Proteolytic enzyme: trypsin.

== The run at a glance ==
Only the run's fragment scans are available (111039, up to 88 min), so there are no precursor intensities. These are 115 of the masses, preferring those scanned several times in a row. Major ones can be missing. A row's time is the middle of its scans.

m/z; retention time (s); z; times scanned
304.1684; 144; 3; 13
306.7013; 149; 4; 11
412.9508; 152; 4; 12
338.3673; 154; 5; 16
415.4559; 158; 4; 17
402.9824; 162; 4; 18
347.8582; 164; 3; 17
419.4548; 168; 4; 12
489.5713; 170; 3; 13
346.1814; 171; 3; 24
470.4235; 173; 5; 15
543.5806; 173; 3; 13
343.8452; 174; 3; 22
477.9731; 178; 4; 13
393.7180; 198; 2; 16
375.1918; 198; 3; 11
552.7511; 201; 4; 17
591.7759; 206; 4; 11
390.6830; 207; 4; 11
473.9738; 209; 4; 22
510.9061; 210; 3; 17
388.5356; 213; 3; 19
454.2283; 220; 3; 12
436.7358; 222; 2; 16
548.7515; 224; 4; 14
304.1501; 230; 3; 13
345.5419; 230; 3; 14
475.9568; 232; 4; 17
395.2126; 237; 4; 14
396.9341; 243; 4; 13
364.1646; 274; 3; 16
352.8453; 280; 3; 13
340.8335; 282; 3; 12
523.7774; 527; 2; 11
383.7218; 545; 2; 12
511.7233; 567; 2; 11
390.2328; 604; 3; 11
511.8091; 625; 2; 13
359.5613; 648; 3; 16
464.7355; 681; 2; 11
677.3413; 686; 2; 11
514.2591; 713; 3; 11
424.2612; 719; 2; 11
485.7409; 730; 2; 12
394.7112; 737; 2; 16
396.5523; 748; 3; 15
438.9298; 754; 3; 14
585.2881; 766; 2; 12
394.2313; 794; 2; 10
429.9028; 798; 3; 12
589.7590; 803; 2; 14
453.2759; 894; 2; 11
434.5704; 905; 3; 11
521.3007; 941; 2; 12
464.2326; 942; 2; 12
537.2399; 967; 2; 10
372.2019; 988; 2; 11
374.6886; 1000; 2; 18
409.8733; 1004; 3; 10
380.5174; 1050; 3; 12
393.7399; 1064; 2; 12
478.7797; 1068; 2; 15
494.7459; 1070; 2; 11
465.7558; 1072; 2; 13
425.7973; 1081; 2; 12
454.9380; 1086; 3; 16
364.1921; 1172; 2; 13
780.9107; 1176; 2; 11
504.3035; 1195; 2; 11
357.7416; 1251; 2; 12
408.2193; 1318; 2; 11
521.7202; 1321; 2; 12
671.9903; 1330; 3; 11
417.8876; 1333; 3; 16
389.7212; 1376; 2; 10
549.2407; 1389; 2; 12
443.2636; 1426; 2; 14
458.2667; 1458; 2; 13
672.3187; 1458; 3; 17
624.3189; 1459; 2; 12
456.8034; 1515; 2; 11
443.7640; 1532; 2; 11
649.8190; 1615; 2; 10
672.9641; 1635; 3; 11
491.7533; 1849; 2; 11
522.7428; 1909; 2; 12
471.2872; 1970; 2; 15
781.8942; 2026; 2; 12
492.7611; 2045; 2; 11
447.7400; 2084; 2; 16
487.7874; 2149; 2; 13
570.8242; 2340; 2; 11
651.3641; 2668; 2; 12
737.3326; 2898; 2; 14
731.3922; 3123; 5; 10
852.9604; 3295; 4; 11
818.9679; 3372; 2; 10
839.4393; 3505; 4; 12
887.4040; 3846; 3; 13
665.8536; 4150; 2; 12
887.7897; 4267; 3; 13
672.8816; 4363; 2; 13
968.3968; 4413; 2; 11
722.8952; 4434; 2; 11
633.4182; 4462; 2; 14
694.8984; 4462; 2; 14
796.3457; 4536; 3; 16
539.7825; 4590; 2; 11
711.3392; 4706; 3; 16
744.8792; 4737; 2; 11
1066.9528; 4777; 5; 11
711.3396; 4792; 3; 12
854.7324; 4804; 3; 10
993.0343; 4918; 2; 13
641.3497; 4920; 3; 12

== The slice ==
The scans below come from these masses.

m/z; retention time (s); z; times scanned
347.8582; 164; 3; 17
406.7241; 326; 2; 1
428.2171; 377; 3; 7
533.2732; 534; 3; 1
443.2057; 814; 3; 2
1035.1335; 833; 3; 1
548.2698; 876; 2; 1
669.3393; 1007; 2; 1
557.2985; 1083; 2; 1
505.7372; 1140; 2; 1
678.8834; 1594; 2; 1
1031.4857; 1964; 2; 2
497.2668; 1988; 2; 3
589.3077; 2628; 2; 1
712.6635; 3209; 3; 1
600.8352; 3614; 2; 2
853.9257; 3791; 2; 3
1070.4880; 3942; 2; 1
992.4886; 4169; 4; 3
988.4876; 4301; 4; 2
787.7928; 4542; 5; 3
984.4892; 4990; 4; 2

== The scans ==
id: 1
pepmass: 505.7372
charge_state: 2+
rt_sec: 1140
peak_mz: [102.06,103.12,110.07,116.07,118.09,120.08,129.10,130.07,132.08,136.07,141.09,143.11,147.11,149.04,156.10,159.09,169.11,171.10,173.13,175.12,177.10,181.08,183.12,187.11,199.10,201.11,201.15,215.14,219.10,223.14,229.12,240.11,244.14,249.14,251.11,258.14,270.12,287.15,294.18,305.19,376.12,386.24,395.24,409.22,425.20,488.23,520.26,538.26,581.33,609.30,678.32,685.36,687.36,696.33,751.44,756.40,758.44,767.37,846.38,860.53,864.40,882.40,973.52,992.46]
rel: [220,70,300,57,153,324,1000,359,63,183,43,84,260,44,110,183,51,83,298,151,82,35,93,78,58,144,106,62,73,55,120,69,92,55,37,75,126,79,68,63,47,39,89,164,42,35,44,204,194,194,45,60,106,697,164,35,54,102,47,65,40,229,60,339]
Ranked matches:
#1 QWSAESFR [firm, 99%]
Marked peaks: y6 (696.33); immonium F (120.08); y7 (882.40); immonium E (102.06); y4 (538.26); y5 (609.30); y3 (409.22); y1 (175.12); a2 (287.15); y6-H2O (678.32); y7-H2O (864.40)

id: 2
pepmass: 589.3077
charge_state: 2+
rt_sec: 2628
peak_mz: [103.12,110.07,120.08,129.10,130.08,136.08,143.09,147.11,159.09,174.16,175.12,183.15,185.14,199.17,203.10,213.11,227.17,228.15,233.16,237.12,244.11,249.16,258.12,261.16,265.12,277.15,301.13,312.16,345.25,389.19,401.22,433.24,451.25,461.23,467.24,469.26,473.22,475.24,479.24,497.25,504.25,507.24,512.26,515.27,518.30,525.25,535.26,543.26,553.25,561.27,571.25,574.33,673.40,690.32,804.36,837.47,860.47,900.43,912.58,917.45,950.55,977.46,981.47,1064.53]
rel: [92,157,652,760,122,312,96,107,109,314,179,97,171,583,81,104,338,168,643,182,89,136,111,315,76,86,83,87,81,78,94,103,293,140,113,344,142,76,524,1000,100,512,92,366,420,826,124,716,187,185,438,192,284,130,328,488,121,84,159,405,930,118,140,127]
Ranked matches:
#1 LFLNWNENK [good, 90%]
Marked peaks: immonium F (120.08); a2 (233.16); b7 (917.45); y6 (804.36); b2 (261.16); y5 (690.32); y8 (1064.53); y1 (147.11); y4 (504.25); y4-NH3++ (244.11); b7-NH3 (900.43)

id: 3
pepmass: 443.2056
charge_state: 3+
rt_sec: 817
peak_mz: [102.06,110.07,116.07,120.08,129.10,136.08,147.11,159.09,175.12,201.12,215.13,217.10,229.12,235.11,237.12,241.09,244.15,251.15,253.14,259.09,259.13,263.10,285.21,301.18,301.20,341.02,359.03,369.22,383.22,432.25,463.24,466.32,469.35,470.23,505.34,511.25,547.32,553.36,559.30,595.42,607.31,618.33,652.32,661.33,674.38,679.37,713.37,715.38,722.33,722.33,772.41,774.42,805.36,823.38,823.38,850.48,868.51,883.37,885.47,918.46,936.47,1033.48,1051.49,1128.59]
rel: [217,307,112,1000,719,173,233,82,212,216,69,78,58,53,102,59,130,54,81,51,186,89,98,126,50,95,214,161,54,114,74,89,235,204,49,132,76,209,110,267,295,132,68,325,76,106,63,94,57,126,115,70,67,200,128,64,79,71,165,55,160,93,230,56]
Ranked matches:
#1 (ac)-SFDLTDHSHAR [firm, 99%]
Marked peaks: immonium F (120.08); immonium H (110.07); y5 (607.31); y9 (1051.49); a1 (102.06); y1 (175.12); y8 (936.47); y7 (823.38); y6 (722.33); y9-H2O (1033.48); y8-H2O (918.46); y3 (383.22)

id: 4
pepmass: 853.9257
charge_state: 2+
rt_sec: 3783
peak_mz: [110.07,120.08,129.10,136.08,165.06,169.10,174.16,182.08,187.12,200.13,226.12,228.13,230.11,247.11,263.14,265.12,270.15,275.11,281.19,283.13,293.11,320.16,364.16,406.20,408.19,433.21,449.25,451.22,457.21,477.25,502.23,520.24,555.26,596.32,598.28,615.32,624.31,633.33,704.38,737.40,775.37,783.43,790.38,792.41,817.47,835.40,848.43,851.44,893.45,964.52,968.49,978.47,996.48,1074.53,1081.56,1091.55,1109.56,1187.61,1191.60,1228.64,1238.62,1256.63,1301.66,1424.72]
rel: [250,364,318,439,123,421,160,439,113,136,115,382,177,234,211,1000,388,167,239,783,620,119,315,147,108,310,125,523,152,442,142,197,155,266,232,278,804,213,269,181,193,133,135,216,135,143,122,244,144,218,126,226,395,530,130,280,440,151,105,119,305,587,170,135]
Ranked matches:
#1 EYLNLPEHIFPATY [firm, 99%]
Marked peaks: a2 (265.12); int. PEHIF (624.31); y2 (283.13); b2 (293.11); b10 (1256.63); y9 (1074.53); y4 (451.22); int. LPEH (477.25); b9 (1109.56); immonium Y (136.08); y1 (182.08); b8 (996.48); int. PAT (270.15); int. LN (228.13); immonium F (120.08); int. PEH (364.16); y4-H2O (433.21); b10-H2O (1238.62); b9-H2O (1091.55); b5-H2O (615.32); immonium H (110.07); y5 (598.28); b8-H2O (978.47); b5 (633.33); b4 (520.24); y11 (1301.66); b2-H2O (275.11); y10 (1187.61); b3 (406.20); b4-H2O (502.23); b12 (1424.72); a9 (1081.56); a8 (968.49); y7 (848.43); a10 (1228.64)

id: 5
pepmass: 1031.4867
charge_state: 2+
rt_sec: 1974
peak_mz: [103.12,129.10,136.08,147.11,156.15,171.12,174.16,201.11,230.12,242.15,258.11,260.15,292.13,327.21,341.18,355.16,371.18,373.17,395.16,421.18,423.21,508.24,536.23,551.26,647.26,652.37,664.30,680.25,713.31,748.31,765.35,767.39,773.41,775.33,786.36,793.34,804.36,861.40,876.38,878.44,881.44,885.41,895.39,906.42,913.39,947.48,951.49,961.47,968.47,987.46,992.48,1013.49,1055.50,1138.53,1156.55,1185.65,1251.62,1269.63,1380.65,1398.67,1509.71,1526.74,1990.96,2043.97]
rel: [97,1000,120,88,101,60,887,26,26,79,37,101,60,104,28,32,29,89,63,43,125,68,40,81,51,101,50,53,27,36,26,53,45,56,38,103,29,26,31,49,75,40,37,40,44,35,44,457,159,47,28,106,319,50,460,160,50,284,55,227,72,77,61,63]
Ranked matches:
#1 IGSDYQELTSSNDTQYLK [firm, 99%]
Marked peaks: y1-H2O (129.10); y10 (1156.55); y9 (1055.50); y11 (1269.63); y12 (1398.67); y8 (968.47); immonium Y (136.08); b7 (793.34); y5 (652.37); b4 (373.17); y13 (1526.74); y7 (881.44); y13-NH3 (1509.71); b7-H2O (775.33); y6 (767.39); y10-H2O (1138.53); b6 (664.30); y11-H2O (1251.62); b8 (906.42); b4-H2O (355.16); a7 (765.35)

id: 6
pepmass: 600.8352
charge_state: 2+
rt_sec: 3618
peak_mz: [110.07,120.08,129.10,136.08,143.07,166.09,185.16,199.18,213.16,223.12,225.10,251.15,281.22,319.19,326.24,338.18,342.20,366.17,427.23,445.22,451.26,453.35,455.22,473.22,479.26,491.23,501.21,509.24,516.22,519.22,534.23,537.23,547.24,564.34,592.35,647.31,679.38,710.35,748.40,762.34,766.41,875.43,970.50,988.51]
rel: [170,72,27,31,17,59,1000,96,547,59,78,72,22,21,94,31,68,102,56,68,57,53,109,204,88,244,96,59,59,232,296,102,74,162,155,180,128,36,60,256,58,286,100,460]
Ranked matches:
#1 LVLLDLHSSGF [firm, 99%]
Marked peaks: a2 (185.16); b2 (213.16); y9 (988.51); y5 (534.23); y8 (875.43); y7 (762.34); y6 (647.31); immonium H (110.07); y9-H2O (970.50); b3 (326.24); int. LDLH (479.26); int. HS (225.10); int. LH (251.15); immonium F (120.08); int. LLD (342.20); y5-H2O (516.22); y1 (166.09); int. LHS (338.18)

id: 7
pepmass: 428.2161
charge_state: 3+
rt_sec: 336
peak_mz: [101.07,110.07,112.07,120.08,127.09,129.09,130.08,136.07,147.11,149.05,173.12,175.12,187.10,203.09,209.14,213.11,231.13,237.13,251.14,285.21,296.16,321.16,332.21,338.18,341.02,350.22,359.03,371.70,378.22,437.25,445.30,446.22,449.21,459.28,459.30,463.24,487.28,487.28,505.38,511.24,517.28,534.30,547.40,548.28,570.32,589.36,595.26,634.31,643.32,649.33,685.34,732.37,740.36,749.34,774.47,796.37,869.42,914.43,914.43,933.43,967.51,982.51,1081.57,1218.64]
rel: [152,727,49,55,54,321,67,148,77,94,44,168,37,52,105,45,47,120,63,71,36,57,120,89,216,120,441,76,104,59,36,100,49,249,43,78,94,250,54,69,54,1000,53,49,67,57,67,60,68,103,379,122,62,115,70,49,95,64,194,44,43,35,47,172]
Ranked matches:
#1 HVLHM(ox)DPVYR [firm, 99%]
Marked peaks: y4 (534.30); immonium H (110.07); b6-CH4SO (685.34); a4 (459.28); y1 (175.12); y6-CH4SO (732.37); b2 (237.13); b3 (350.22); b3-H2O (332.21); b6 (749.34); a2 (209.14); y5 (649.33); y7-CH4SO (869.42); b4 (487.28); y2 (338.18); b5-CH4SO (570.32); b5 (634.31); y3 (437.25); y2-NH3 (321.16); y4-NH3 (517.28); y6 (796.37); y7 (933.43); y8-CH4SO (982.51)

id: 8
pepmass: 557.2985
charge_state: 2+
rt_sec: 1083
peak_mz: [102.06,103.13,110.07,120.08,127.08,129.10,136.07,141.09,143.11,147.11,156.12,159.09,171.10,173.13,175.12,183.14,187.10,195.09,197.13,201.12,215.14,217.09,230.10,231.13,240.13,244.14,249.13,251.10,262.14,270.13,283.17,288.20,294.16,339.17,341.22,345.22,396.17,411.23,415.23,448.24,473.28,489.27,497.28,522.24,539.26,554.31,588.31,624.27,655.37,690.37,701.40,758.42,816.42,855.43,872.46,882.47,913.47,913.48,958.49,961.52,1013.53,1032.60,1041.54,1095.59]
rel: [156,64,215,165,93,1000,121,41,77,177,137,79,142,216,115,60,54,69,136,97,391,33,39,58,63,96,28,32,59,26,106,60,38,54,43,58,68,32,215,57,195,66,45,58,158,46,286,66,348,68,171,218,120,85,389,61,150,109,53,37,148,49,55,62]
Ranked matches:
#1 TVPDLDAQVR [firm, 98%]
Marked peaks: y5 (588.31); y4 (473.28); y6 (701.40); y8 (913.47); y7 (816.42); b2 (201.12); y8-H2O++ (448.24)

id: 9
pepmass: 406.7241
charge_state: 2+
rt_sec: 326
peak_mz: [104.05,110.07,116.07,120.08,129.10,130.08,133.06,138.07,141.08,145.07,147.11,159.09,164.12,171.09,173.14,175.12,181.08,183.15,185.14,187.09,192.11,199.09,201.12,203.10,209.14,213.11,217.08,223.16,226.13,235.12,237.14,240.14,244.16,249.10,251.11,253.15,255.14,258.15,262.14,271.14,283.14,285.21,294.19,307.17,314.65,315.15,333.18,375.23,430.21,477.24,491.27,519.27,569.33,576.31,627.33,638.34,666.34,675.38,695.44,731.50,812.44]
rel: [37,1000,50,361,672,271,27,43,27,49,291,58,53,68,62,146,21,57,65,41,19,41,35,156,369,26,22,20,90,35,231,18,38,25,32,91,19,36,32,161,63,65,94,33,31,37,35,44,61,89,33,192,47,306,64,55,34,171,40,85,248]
Ranked matches:
#1 HVGPQFK [fair, 80%]
Marked peaks: immonium H (110.07); a2 (209.14); immonium F (120.08); y5 (576.31); y1 (147.11); precursor (812.44); b2 (237.14); b5 (519.27); y6 (675.38); y2 (294.19); int. GPQ (283.14); int. GPQF (430.21); b6 (666.34); a5 (491.27)

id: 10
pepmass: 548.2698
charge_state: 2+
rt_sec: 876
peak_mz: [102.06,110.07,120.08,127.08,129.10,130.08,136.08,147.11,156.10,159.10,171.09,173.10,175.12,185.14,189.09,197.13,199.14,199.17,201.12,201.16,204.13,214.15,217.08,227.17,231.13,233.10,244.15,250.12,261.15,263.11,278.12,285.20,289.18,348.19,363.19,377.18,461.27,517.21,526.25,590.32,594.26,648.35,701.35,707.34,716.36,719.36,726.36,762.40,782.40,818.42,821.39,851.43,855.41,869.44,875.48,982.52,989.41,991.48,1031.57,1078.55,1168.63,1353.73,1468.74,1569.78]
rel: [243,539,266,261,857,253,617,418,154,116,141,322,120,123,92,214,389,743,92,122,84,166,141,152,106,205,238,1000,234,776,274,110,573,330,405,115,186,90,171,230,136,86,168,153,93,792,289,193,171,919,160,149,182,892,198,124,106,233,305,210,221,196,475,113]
Ranked matches:
#1 NYVEEISGGK [firm, 99%]
Marked peaks: a2 (250.12); y8 (818.42); y7 (719.36); immonium Y (136.08); y4 (348.19); b2 (278.12); immonium E (102.06); y6 (590.32); y5 (461.27); y7-H2O (701.35); b3 (377.18); y2 (204.13)
Probable co-eluting peptide: QLESLYESK (2+, m/z 548.78): y3 (363.19); y4 (526.25); y6 (726.36); y7 (855.41)

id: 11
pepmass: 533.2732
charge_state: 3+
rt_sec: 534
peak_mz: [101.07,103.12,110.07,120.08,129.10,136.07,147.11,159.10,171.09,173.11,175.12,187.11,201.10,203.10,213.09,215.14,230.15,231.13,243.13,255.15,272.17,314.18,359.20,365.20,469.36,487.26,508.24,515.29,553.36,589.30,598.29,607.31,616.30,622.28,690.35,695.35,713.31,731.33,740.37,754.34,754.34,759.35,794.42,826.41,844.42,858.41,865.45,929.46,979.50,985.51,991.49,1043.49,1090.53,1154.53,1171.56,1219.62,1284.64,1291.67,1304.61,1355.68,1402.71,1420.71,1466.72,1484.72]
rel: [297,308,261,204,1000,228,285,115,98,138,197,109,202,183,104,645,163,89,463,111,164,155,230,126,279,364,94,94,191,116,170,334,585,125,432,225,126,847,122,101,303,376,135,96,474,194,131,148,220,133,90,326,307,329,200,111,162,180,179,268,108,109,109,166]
Ranked matches:
#1 IEALQNAVHEQAM(ox)K [firm, 99%]
Marked peaks: a2 (215.14); b2 (243.13); y6 (759.35); y10-NH3 (1154.53); y9 (1043.49); immonium Q (101.07); y12 (1355.68); immonium H (110.07); y6-CH4SO (695.35); y9-CH4SO (979.50); y10 (1171.56); y7 (858.41); y12-CH4SO (1291.67); y13 (1484.72); y11 (1284.64); b3 (314.18); y8 (929.46); y7-CH4SO (794.42); y8-CH4SO (865.45); y5 (622.28); y13-CH4SO (1420.71); y13-H2O (1466.72)

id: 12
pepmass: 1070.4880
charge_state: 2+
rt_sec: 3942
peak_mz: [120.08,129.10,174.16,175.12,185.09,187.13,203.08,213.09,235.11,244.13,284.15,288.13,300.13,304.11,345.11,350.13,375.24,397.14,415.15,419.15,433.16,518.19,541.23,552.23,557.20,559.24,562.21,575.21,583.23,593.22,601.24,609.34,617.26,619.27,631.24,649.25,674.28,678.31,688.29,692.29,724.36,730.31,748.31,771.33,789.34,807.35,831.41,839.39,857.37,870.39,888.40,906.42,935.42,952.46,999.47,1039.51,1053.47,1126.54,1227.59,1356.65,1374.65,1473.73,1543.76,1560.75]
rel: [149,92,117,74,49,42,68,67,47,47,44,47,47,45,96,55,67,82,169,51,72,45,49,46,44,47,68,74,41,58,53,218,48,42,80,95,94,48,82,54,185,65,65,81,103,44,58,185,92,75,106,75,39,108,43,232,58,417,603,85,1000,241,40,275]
Ranked matches:
#1 ETSDFSVFTSSIDDAYSLR [firm, 99%]
Marked peaks: y12 (1374.65); y11 (1227.59); y10 (1126.54); y14 (1560.75); y13 (1473.73); y9 (1039.51); y5 (609.34); y6 (724.36); y7 (839.39); immonium F (120.08); y8 (952.46); b6-H2O (649.25); y12-H2O (1356.65); y1 (175.12); b4 (433.16); b5-H2O (562.21); b2-H2O (213.09); y3 (375.24); b7-H2O (748.31); int. SDF (350.13); int. FS (235.11); int. TSD (304.11)

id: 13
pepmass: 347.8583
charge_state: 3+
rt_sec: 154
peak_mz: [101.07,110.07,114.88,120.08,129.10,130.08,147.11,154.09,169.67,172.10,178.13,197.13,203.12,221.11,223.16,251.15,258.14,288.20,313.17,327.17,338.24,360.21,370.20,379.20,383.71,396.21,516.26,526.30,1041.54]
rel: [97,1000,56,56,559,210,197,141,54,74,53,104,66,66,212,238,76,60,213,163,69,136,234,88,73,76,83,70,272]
Ranked matches:
#1 HLHQHIEK [firm, 99%]
Marked peaks: immonium H (110.07); y1-H2O (129.10); b2 (251.15); b3-H2O (370.20); a2 (223.16); y1 (147.11); b5++ (327.17); a3 (360.21); immonium Q (101.07); b4 (516.26); y2-H2O (258.14); y6++ (396.21); b6++ (383.71); y4 (526.30)

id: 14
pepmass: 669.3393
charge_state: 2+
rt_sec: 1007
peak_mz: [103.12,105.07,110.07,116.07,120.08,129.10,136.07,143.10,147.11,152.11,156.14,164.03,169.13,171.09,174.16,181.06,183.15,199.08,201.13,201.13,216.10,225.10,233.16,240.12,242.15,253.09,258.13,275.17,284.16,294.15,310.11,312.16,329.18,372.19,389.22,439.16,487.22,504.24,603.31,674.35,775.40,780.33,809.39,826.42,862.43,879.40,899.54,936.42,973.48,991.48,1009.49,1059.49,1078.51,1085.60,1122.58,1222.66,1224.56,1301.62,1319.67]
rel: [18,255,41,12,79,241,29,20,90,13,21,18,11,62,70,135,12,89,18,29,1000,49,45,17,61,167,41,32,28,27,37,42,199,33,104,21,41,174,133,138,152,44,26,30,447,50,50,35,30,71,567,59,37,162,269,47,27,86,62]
Ranked matches:
#1 SQIFSTAVDNQK [firm, 99%]
Marked peaks: b2 (216.10); y9 (1009.49); y8 (862.43); y10 (1122.58); b3 (329.18); y4 (504.24); y7 (775.40); y6 (674.35); y5 (603.31); y3 (389.22); immonium F (120.08); y9-H2O (991.48); int. QI (242.15); b3-NH3 (312.16); y4-NH3 (487.22); y3-NH3 (372.19); y2 (275.17)

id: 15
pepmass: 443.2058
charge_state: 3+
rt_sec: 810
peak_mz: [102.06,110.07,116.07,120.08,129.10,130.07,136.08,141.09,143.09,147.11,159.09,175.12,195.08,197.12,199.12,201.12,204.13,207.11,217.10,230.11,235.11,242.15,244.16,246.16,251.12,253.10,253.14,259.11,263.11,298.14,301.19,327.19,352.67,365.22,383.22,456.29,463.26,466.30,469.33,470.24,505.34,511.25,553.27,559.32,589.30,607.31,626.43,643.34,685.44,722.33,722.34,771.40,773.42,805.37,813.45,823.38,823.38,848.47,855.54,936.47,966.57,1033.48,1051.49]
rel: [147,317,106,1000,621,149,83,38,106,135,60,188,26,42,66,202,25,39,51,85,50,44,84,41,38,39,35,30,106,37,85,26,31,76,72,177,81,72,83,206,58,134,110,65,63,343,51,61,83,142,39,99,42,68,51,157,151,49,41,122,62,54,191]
The same precursor as scan 3 and at about the same time. Recurring here: that scan's y1, y3, y5, y6, y7, y8 and y9.
Ranked matches:
#1 (ac)-SFDLTDHSHAR [firm, 99%]
Marked peaks: immonium F (120.08); y5 (607.31); immonium H (110.07); y9 (1051.49); y1 (175.12); y7 (823.38); a1 (102.06); y6 (722.33); y8 (936.47); y3 (383.22); y7-H2O (805.37); y5-H2O (589.30); y9-H2O (1033.48); y2 (246.16); y6-H2O++ (352.67); b2-H2O (259.11)

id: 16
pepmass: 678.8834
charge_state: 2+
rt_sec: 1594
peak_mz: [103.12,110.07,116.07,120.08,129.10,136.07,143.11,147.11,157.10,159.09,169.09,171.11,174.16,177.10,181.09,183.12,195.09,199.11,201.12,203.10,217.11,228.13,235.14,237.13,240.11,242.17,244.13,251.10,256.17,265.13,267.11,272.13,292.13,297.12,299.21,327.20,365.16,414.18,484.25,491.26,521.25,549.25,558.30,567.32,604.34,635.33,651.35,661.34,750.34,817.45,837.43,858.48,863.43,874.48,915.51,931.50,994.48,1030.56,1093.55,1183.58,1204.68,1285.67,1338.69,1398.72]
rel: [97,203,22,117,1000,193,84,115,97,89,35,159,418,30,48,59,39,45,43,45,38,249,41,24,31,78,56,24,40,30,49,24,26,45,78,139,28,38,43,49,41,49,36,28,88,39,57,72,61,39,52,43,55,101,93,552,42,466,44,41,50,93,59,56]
Ranked matches:
#1 GVAVVGGNVLTSQR [firm, 99%]
Marked peaks: a2 (129.10); y9 (931.50); y10 (1030.56); b3 (228.13); int. VA (171.11); b4 (327.20); y8 (874.48); b2 (157.10); y5 (604.34); a4 (299.21); y4 (491.26); int. VVG (256.17); y7 (817.45)

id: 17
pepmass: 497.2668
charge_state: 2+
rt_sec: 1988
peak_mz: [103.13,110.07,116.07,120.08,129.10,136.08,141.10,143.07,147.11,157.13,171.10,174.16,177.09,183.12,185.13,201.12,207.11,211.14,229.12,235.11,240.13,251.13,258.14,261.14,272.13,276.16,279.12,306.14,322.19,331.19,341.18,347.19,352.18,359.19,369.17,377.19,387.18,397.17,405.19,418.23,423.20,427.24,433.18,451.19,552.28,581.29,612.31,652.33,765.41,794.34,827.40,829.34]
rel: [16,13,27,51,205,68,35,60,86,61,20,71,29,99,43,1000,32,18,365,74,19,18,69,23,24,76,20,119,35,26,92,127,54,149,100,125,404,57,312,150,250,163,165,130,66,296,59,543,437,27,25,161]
Ranked matches:
#1 DLLAYAAEK [firm, 99%]
Marked peaks: a2 (201.12); y6 (652.33); y7 (765.41); b2 (229.12); y5 (581.29); y1-H2O (129.10); y4 (418.23); y3 (347.19); int. AYA (306.14); y1 (147.11); y2 (276.16); int. AY (235.11); y2-H2O (258.14); immonium Y (136.08); int. LA (185.13); int. AY-CO (207.11); int. AAE (272.13)

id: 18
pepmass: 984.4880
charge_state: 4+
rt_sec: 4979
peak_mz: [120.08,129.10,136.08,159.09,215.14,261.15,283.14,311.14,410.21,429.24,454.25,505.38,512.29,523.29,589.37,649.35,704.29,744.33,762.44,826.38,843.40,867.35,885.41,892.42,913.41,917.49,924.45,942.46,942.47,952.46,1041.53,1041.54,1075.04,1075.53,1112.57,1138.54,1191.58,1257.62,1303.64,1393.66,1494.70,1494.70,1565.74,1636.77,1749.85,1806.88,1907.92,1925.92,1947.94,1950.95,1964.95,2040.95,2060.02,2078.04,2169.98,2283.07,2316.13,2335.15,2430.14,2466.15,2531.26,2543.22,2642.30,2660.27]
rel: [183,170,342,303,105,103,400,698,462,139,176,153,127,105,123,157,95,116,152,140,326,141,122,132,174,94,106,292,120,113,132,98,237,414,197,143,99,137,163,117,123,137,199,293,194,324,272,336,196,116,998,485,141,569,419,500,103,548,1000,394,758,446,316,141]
Ranked matches:
#1 VQDWTNVVVAYEPVWAIGTGLAATSDDAQDIHHSIR [firm, 99%]
Marked peaks: y19 (1964.95); y24 (2531.26); y20 (2078.04); y22 (2335.15); immonium Y (136.08); b7 (843.40); y17 (1806.88); y25-H2O (2642.30); immonium W (159.09); y15 (1636.77); y18 (1907.92); y21++ (1075.04); y14 (1565.74); b10 (1112.57); y19-NH3 (1947.94); y16 (1749.85); int. PVWA (454.25); y5 (649.35); y6 (762.44); y25 (2660.27); y20-H2O (2060.02); b7-NH3 (826.38); b11-H2O (1257.62); b9 (1041.53); y4 (512.29); y13 (1494.70); b8 (942.47); y12 (1393.66); b6 (744.33); b8-H2O (924.45); y10 (1191.58)

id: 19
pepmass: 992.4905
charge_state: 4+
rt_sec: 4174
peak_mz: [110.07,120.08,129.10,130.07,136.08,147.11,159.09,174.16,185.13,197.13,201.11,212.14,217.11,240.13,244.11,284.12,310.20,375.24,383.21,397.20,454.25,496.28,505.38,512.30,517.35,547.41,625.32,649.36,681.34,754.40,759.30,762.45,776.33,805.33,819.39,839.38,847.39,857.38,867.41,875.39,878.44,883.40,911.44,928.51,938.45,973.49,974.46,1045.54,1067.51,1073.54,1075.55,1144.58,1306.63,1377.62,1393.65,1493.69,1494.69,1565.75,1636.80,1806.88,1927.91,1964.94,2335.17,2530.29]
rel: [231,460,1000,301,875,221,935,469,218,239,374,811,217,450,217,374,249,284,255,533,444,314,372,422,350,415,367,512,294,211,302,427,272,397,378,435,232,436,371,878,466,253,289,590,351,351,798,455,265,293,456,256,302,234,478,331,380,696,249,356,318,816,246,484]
Ranked matches:
#1 VQDW(diox)TNVVVAYEPVWAIGTGLAATSDDAQDIHHSIR [speculative, 35%]
Marked peaks: immonium W (159.09); b7 (875.39); immonium Y (136.08); y19 (1964.94); b8 (974.46); y14 (1565.75); y5 (649.36); y12 (1393.65); a9 (1045.54); int. PVWA (454.25); b7-H2O (857.38); y6 (762.45); y4 (512.30); y13 (1494.69); y17 (1806.88); b6-NH3 (759.30); y11 (1306.63); b9 (1073.54); y3 (375.24); b6 (776.33); b10 (1144.58); y15 (1636.80); y22 (2335.17); immonium H (110.07)

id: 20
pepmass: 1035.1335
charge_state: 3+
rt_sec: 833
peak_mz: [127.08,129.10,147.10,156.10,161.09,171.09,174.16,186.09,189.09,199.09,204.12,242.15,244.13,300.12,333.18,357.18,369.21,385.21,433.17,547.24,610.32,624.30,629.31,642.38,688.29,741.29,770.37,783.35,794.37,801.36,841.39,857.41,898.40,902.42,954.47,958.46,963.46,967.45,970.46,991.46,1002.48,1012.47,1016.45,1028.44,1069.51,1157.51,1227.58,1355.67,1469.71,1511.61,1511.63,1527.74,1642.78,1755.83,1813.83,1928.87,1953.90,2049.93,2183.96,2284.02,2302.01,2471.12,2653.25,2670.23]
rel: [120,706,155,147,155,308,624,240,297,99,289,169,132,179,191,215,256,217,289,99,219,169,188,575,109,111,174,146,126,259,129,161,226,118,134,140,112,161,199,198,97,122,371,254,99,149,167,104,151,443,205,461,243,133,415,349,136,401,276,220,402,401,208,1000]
Ranked matches:
#1 TSEDPTGLTQGSNGNN(deam)GDNNQDNKPIVEGK as its M+2 isotope [good, 85%]
Marked peaks: y1-H2O (129.10); y6 (642.38); y14 (1527.74); y17 (1813.83); y24 (2471.12); b2 (189.09); b8 (801.36); y15 (1642.78); y17-H2O++ (898.40); y22-NH3 (2284.02); y3 (333.18); b3-H2O (300.12); a2 (161.09); b12-NH3 (1157.51); b8-H2O (783.35); b10-H2O (1012.47); b9 (902.42); b7 (688.29)

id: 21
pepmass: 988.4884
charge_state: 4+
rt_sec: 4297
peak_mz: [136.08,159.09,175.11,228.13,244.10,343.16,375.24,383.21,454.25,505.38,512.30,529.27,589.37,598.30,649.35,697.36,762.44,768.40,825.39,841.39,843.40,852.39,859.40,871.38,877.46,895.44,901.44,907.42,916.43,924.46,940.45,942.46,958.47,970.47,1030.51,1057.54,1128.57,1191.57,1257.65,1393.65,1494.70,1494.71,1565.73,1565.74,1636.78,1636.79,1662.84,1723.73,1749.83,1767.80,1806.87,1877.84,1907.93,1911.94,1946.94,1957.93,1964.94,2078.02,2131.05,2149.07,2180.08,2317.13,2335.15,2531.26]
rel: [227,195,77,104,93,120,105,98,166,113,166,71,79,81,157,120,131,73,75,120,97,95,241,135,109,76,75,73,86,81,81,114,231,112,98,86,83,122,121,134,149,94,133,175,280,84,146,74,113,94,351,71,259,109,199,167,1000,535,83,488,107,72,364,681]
Relative to scan 18, the neutral mass is about 16.00 Da heavier. Shared peaks include that scan's y14, y15, y17, y18, y19, y20, y22 and y24. Shifted by that mass: scan 18's b7 to 859.40, b8 to 958.47, b9 to 1057.54, b10 to 1128.57.
Ranked matches:
#1 VQDW(ox)TNVVVAYEPVWAIGTGLAATSDDAQDIHHSIR [fair, 70%]
Marked peaks: y19 (1964.94); y24 (2531.26); y20 (2078.02); y21 (2149.07); y22 (2335.15); y17 (1806.87); y15 (1636.78); y18 (1907.93); b7 (859.40); b8 (958.47); immonium Y (136.08); y19-H2O (1946.94); immonium W (159.09); int. PVWA (454.25); y4 (512.30); y5 (649.35); y13 (1494.70); y12 (1393.65); y14 (1565.73); y6 (762.44); y10 (1191.57); b3 (343.16); b7-H2O (841.39); y7 (877.46); y3 (375.24); b2 (228.13); int. PVW (383.21); y20-H2O++ (1030.51); b9 (1057.54); b10 (1128.57); y21-H2O (2131.05); b8-H2O (940.45); y17-NH3++ (895.44); y22-H2O (2317.13)

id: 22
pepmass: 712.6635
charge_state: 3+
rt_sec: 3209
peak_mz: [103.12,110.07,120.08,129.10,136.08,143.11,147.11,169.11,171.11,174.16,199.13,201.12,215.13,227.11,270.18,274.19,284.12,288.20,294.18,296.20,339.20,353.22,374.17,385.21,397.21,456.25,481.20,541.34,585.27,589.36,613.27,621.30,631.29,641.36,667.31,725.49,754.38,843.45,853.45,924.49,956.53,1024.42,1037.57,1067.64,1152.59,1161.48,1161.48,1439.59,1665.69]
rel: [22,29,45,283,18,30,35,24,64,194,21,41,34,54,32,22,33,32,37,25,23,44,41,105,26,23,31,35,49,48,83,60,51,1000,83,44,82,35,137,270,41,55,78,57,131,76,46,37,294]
Ranked matches:
#1 GVITVPEFMHDEDDFEVR as its M+1 isotope [good, 90%]
Marked peaks: y13 (1665.69); a2 (129.10); y9 (1161.48); y8 (1024.42); immonium F (120.08); b4-H2O (353.22); int. PEF (374.17); y11 (1439.59); b8 (843.45); b3 (270.18); immonium H (110.07); y2 (274.19)

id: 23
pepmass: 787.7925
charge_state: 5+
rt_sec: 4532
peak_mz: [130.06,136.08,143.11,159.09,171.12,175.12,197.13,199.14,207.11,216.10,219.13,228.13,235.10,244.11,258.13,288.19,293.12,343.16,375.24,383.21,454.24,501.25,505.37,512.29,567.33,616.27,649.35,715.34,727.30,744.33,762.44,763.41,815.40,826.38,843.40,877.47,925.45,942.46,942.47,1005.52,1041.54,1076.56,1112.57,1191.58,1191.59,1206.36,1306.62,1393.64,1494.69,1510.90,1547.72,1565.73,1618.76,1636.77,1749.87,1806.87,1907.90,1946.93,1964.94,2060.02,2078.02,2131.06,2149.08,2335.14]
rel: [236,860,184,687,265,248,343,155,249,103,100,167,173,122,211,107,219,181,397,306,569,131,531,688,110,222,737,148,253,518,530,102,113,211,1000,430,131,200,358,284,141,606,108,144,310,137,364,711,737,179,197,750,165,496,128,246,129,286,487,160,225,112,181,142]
The same neutral mass as scan 18, in a different charge state, but 7 min earlier. The peaks in common include scan 18's y13, y14, y15, y17, y18, y19, y20 and y22.
Ranked matches:
#1 VQDWTNVVVAYEPVWAIGTGLAATSDDAQDIHHSIR [firm, 99%]
Marked peaks: b7 (843.40); immonium Y (136.08); y14 (1565.73); y5 (649.35); y13 (1494.69); y12 (1393.64); y4 (512.29); immonium W (159.09); y9 (1076.56); int. PVWA (454.24); y6 (762.44); b6 (744.33); y15 (1636.77); y19 (1964.94); y7 (877.47); y3 (375.24); y11 (1306.62); b8 (942.47); y10 (1191.59); int. PVW (383.21); y19-H2O (1946.93); y8 (1005.52); b6-NH3 (727.30); y1 (175.12); y17 (1806.87); y20 (2078.02); int. YE (293.12); b7-NH3 (826.38); y14-H2O (1547.72); b3 (343.16); y21 (2149.08); b2 (228.13); y15-H2O (1618.76); y20-H2O (2060.02); y22 (2335.14); b9 (1041.54); b8-NH3 (925.45); int. WTNV (501.25); y18 (1907.90); a7 (815.40); y21-H2O (2131.06); int. PVWAI (567.33); b10 (1112.57); int. TN (216.10)

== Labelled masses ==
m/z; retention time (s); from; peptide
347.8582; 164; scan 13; HLHQHIEK
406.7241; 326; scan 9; HVGPQFK (uncertain)
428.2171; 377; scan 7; HVLHM(ox)DPVYR
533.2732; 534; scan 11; IEALQNAVHEQAM(ox)K
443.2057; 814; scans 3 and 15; (ac)-SFDLTDHSHAR
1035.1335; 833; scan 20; TSEDPTGLTQGSNGNN(deam)GDNNQDNKPIVEGK as its M+2 isotope
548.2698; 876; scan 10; NYVEEISGGK
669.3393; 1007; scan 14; SQIFSTAVDNQK
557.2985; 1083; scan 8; TVPDLDAQVR
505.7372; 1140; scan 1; QWSAESFR
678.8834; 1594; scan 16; GVAVVGGNVLTSQR
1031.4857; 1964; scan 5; IGSDYQELTSSNDTQYLK
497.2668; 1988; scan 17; DLLAYAAEK
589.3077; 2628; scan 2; LFLNWNENK
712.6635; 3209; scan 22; GVITVPEFMHDEDDFEVR as its M+1 isotope
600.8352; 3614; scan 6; LVLLDLHSSGF
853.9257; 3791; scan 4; EYLNLPEHIFPATY
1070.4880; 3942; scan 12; ETSDFSVFTSSIDDAYSLR
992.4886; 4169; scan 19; VQDW(diox)TNVVVAYEPVWAIGTGLAATSDDAQDIHHSIR (only a guess)
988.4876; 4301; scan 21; VQDW(ox)TNVVVAYEPVWAIGTGLAATSDDAQDIHHSIR (uncertain)
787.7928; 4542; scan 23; VQDWTNVVVAYEPVWAIGTGLAATSDDAQDIHHSIR
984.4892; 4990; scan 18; VQDWTNVVVAYEPVWAIGTGLAATSDDAQDIHHSIR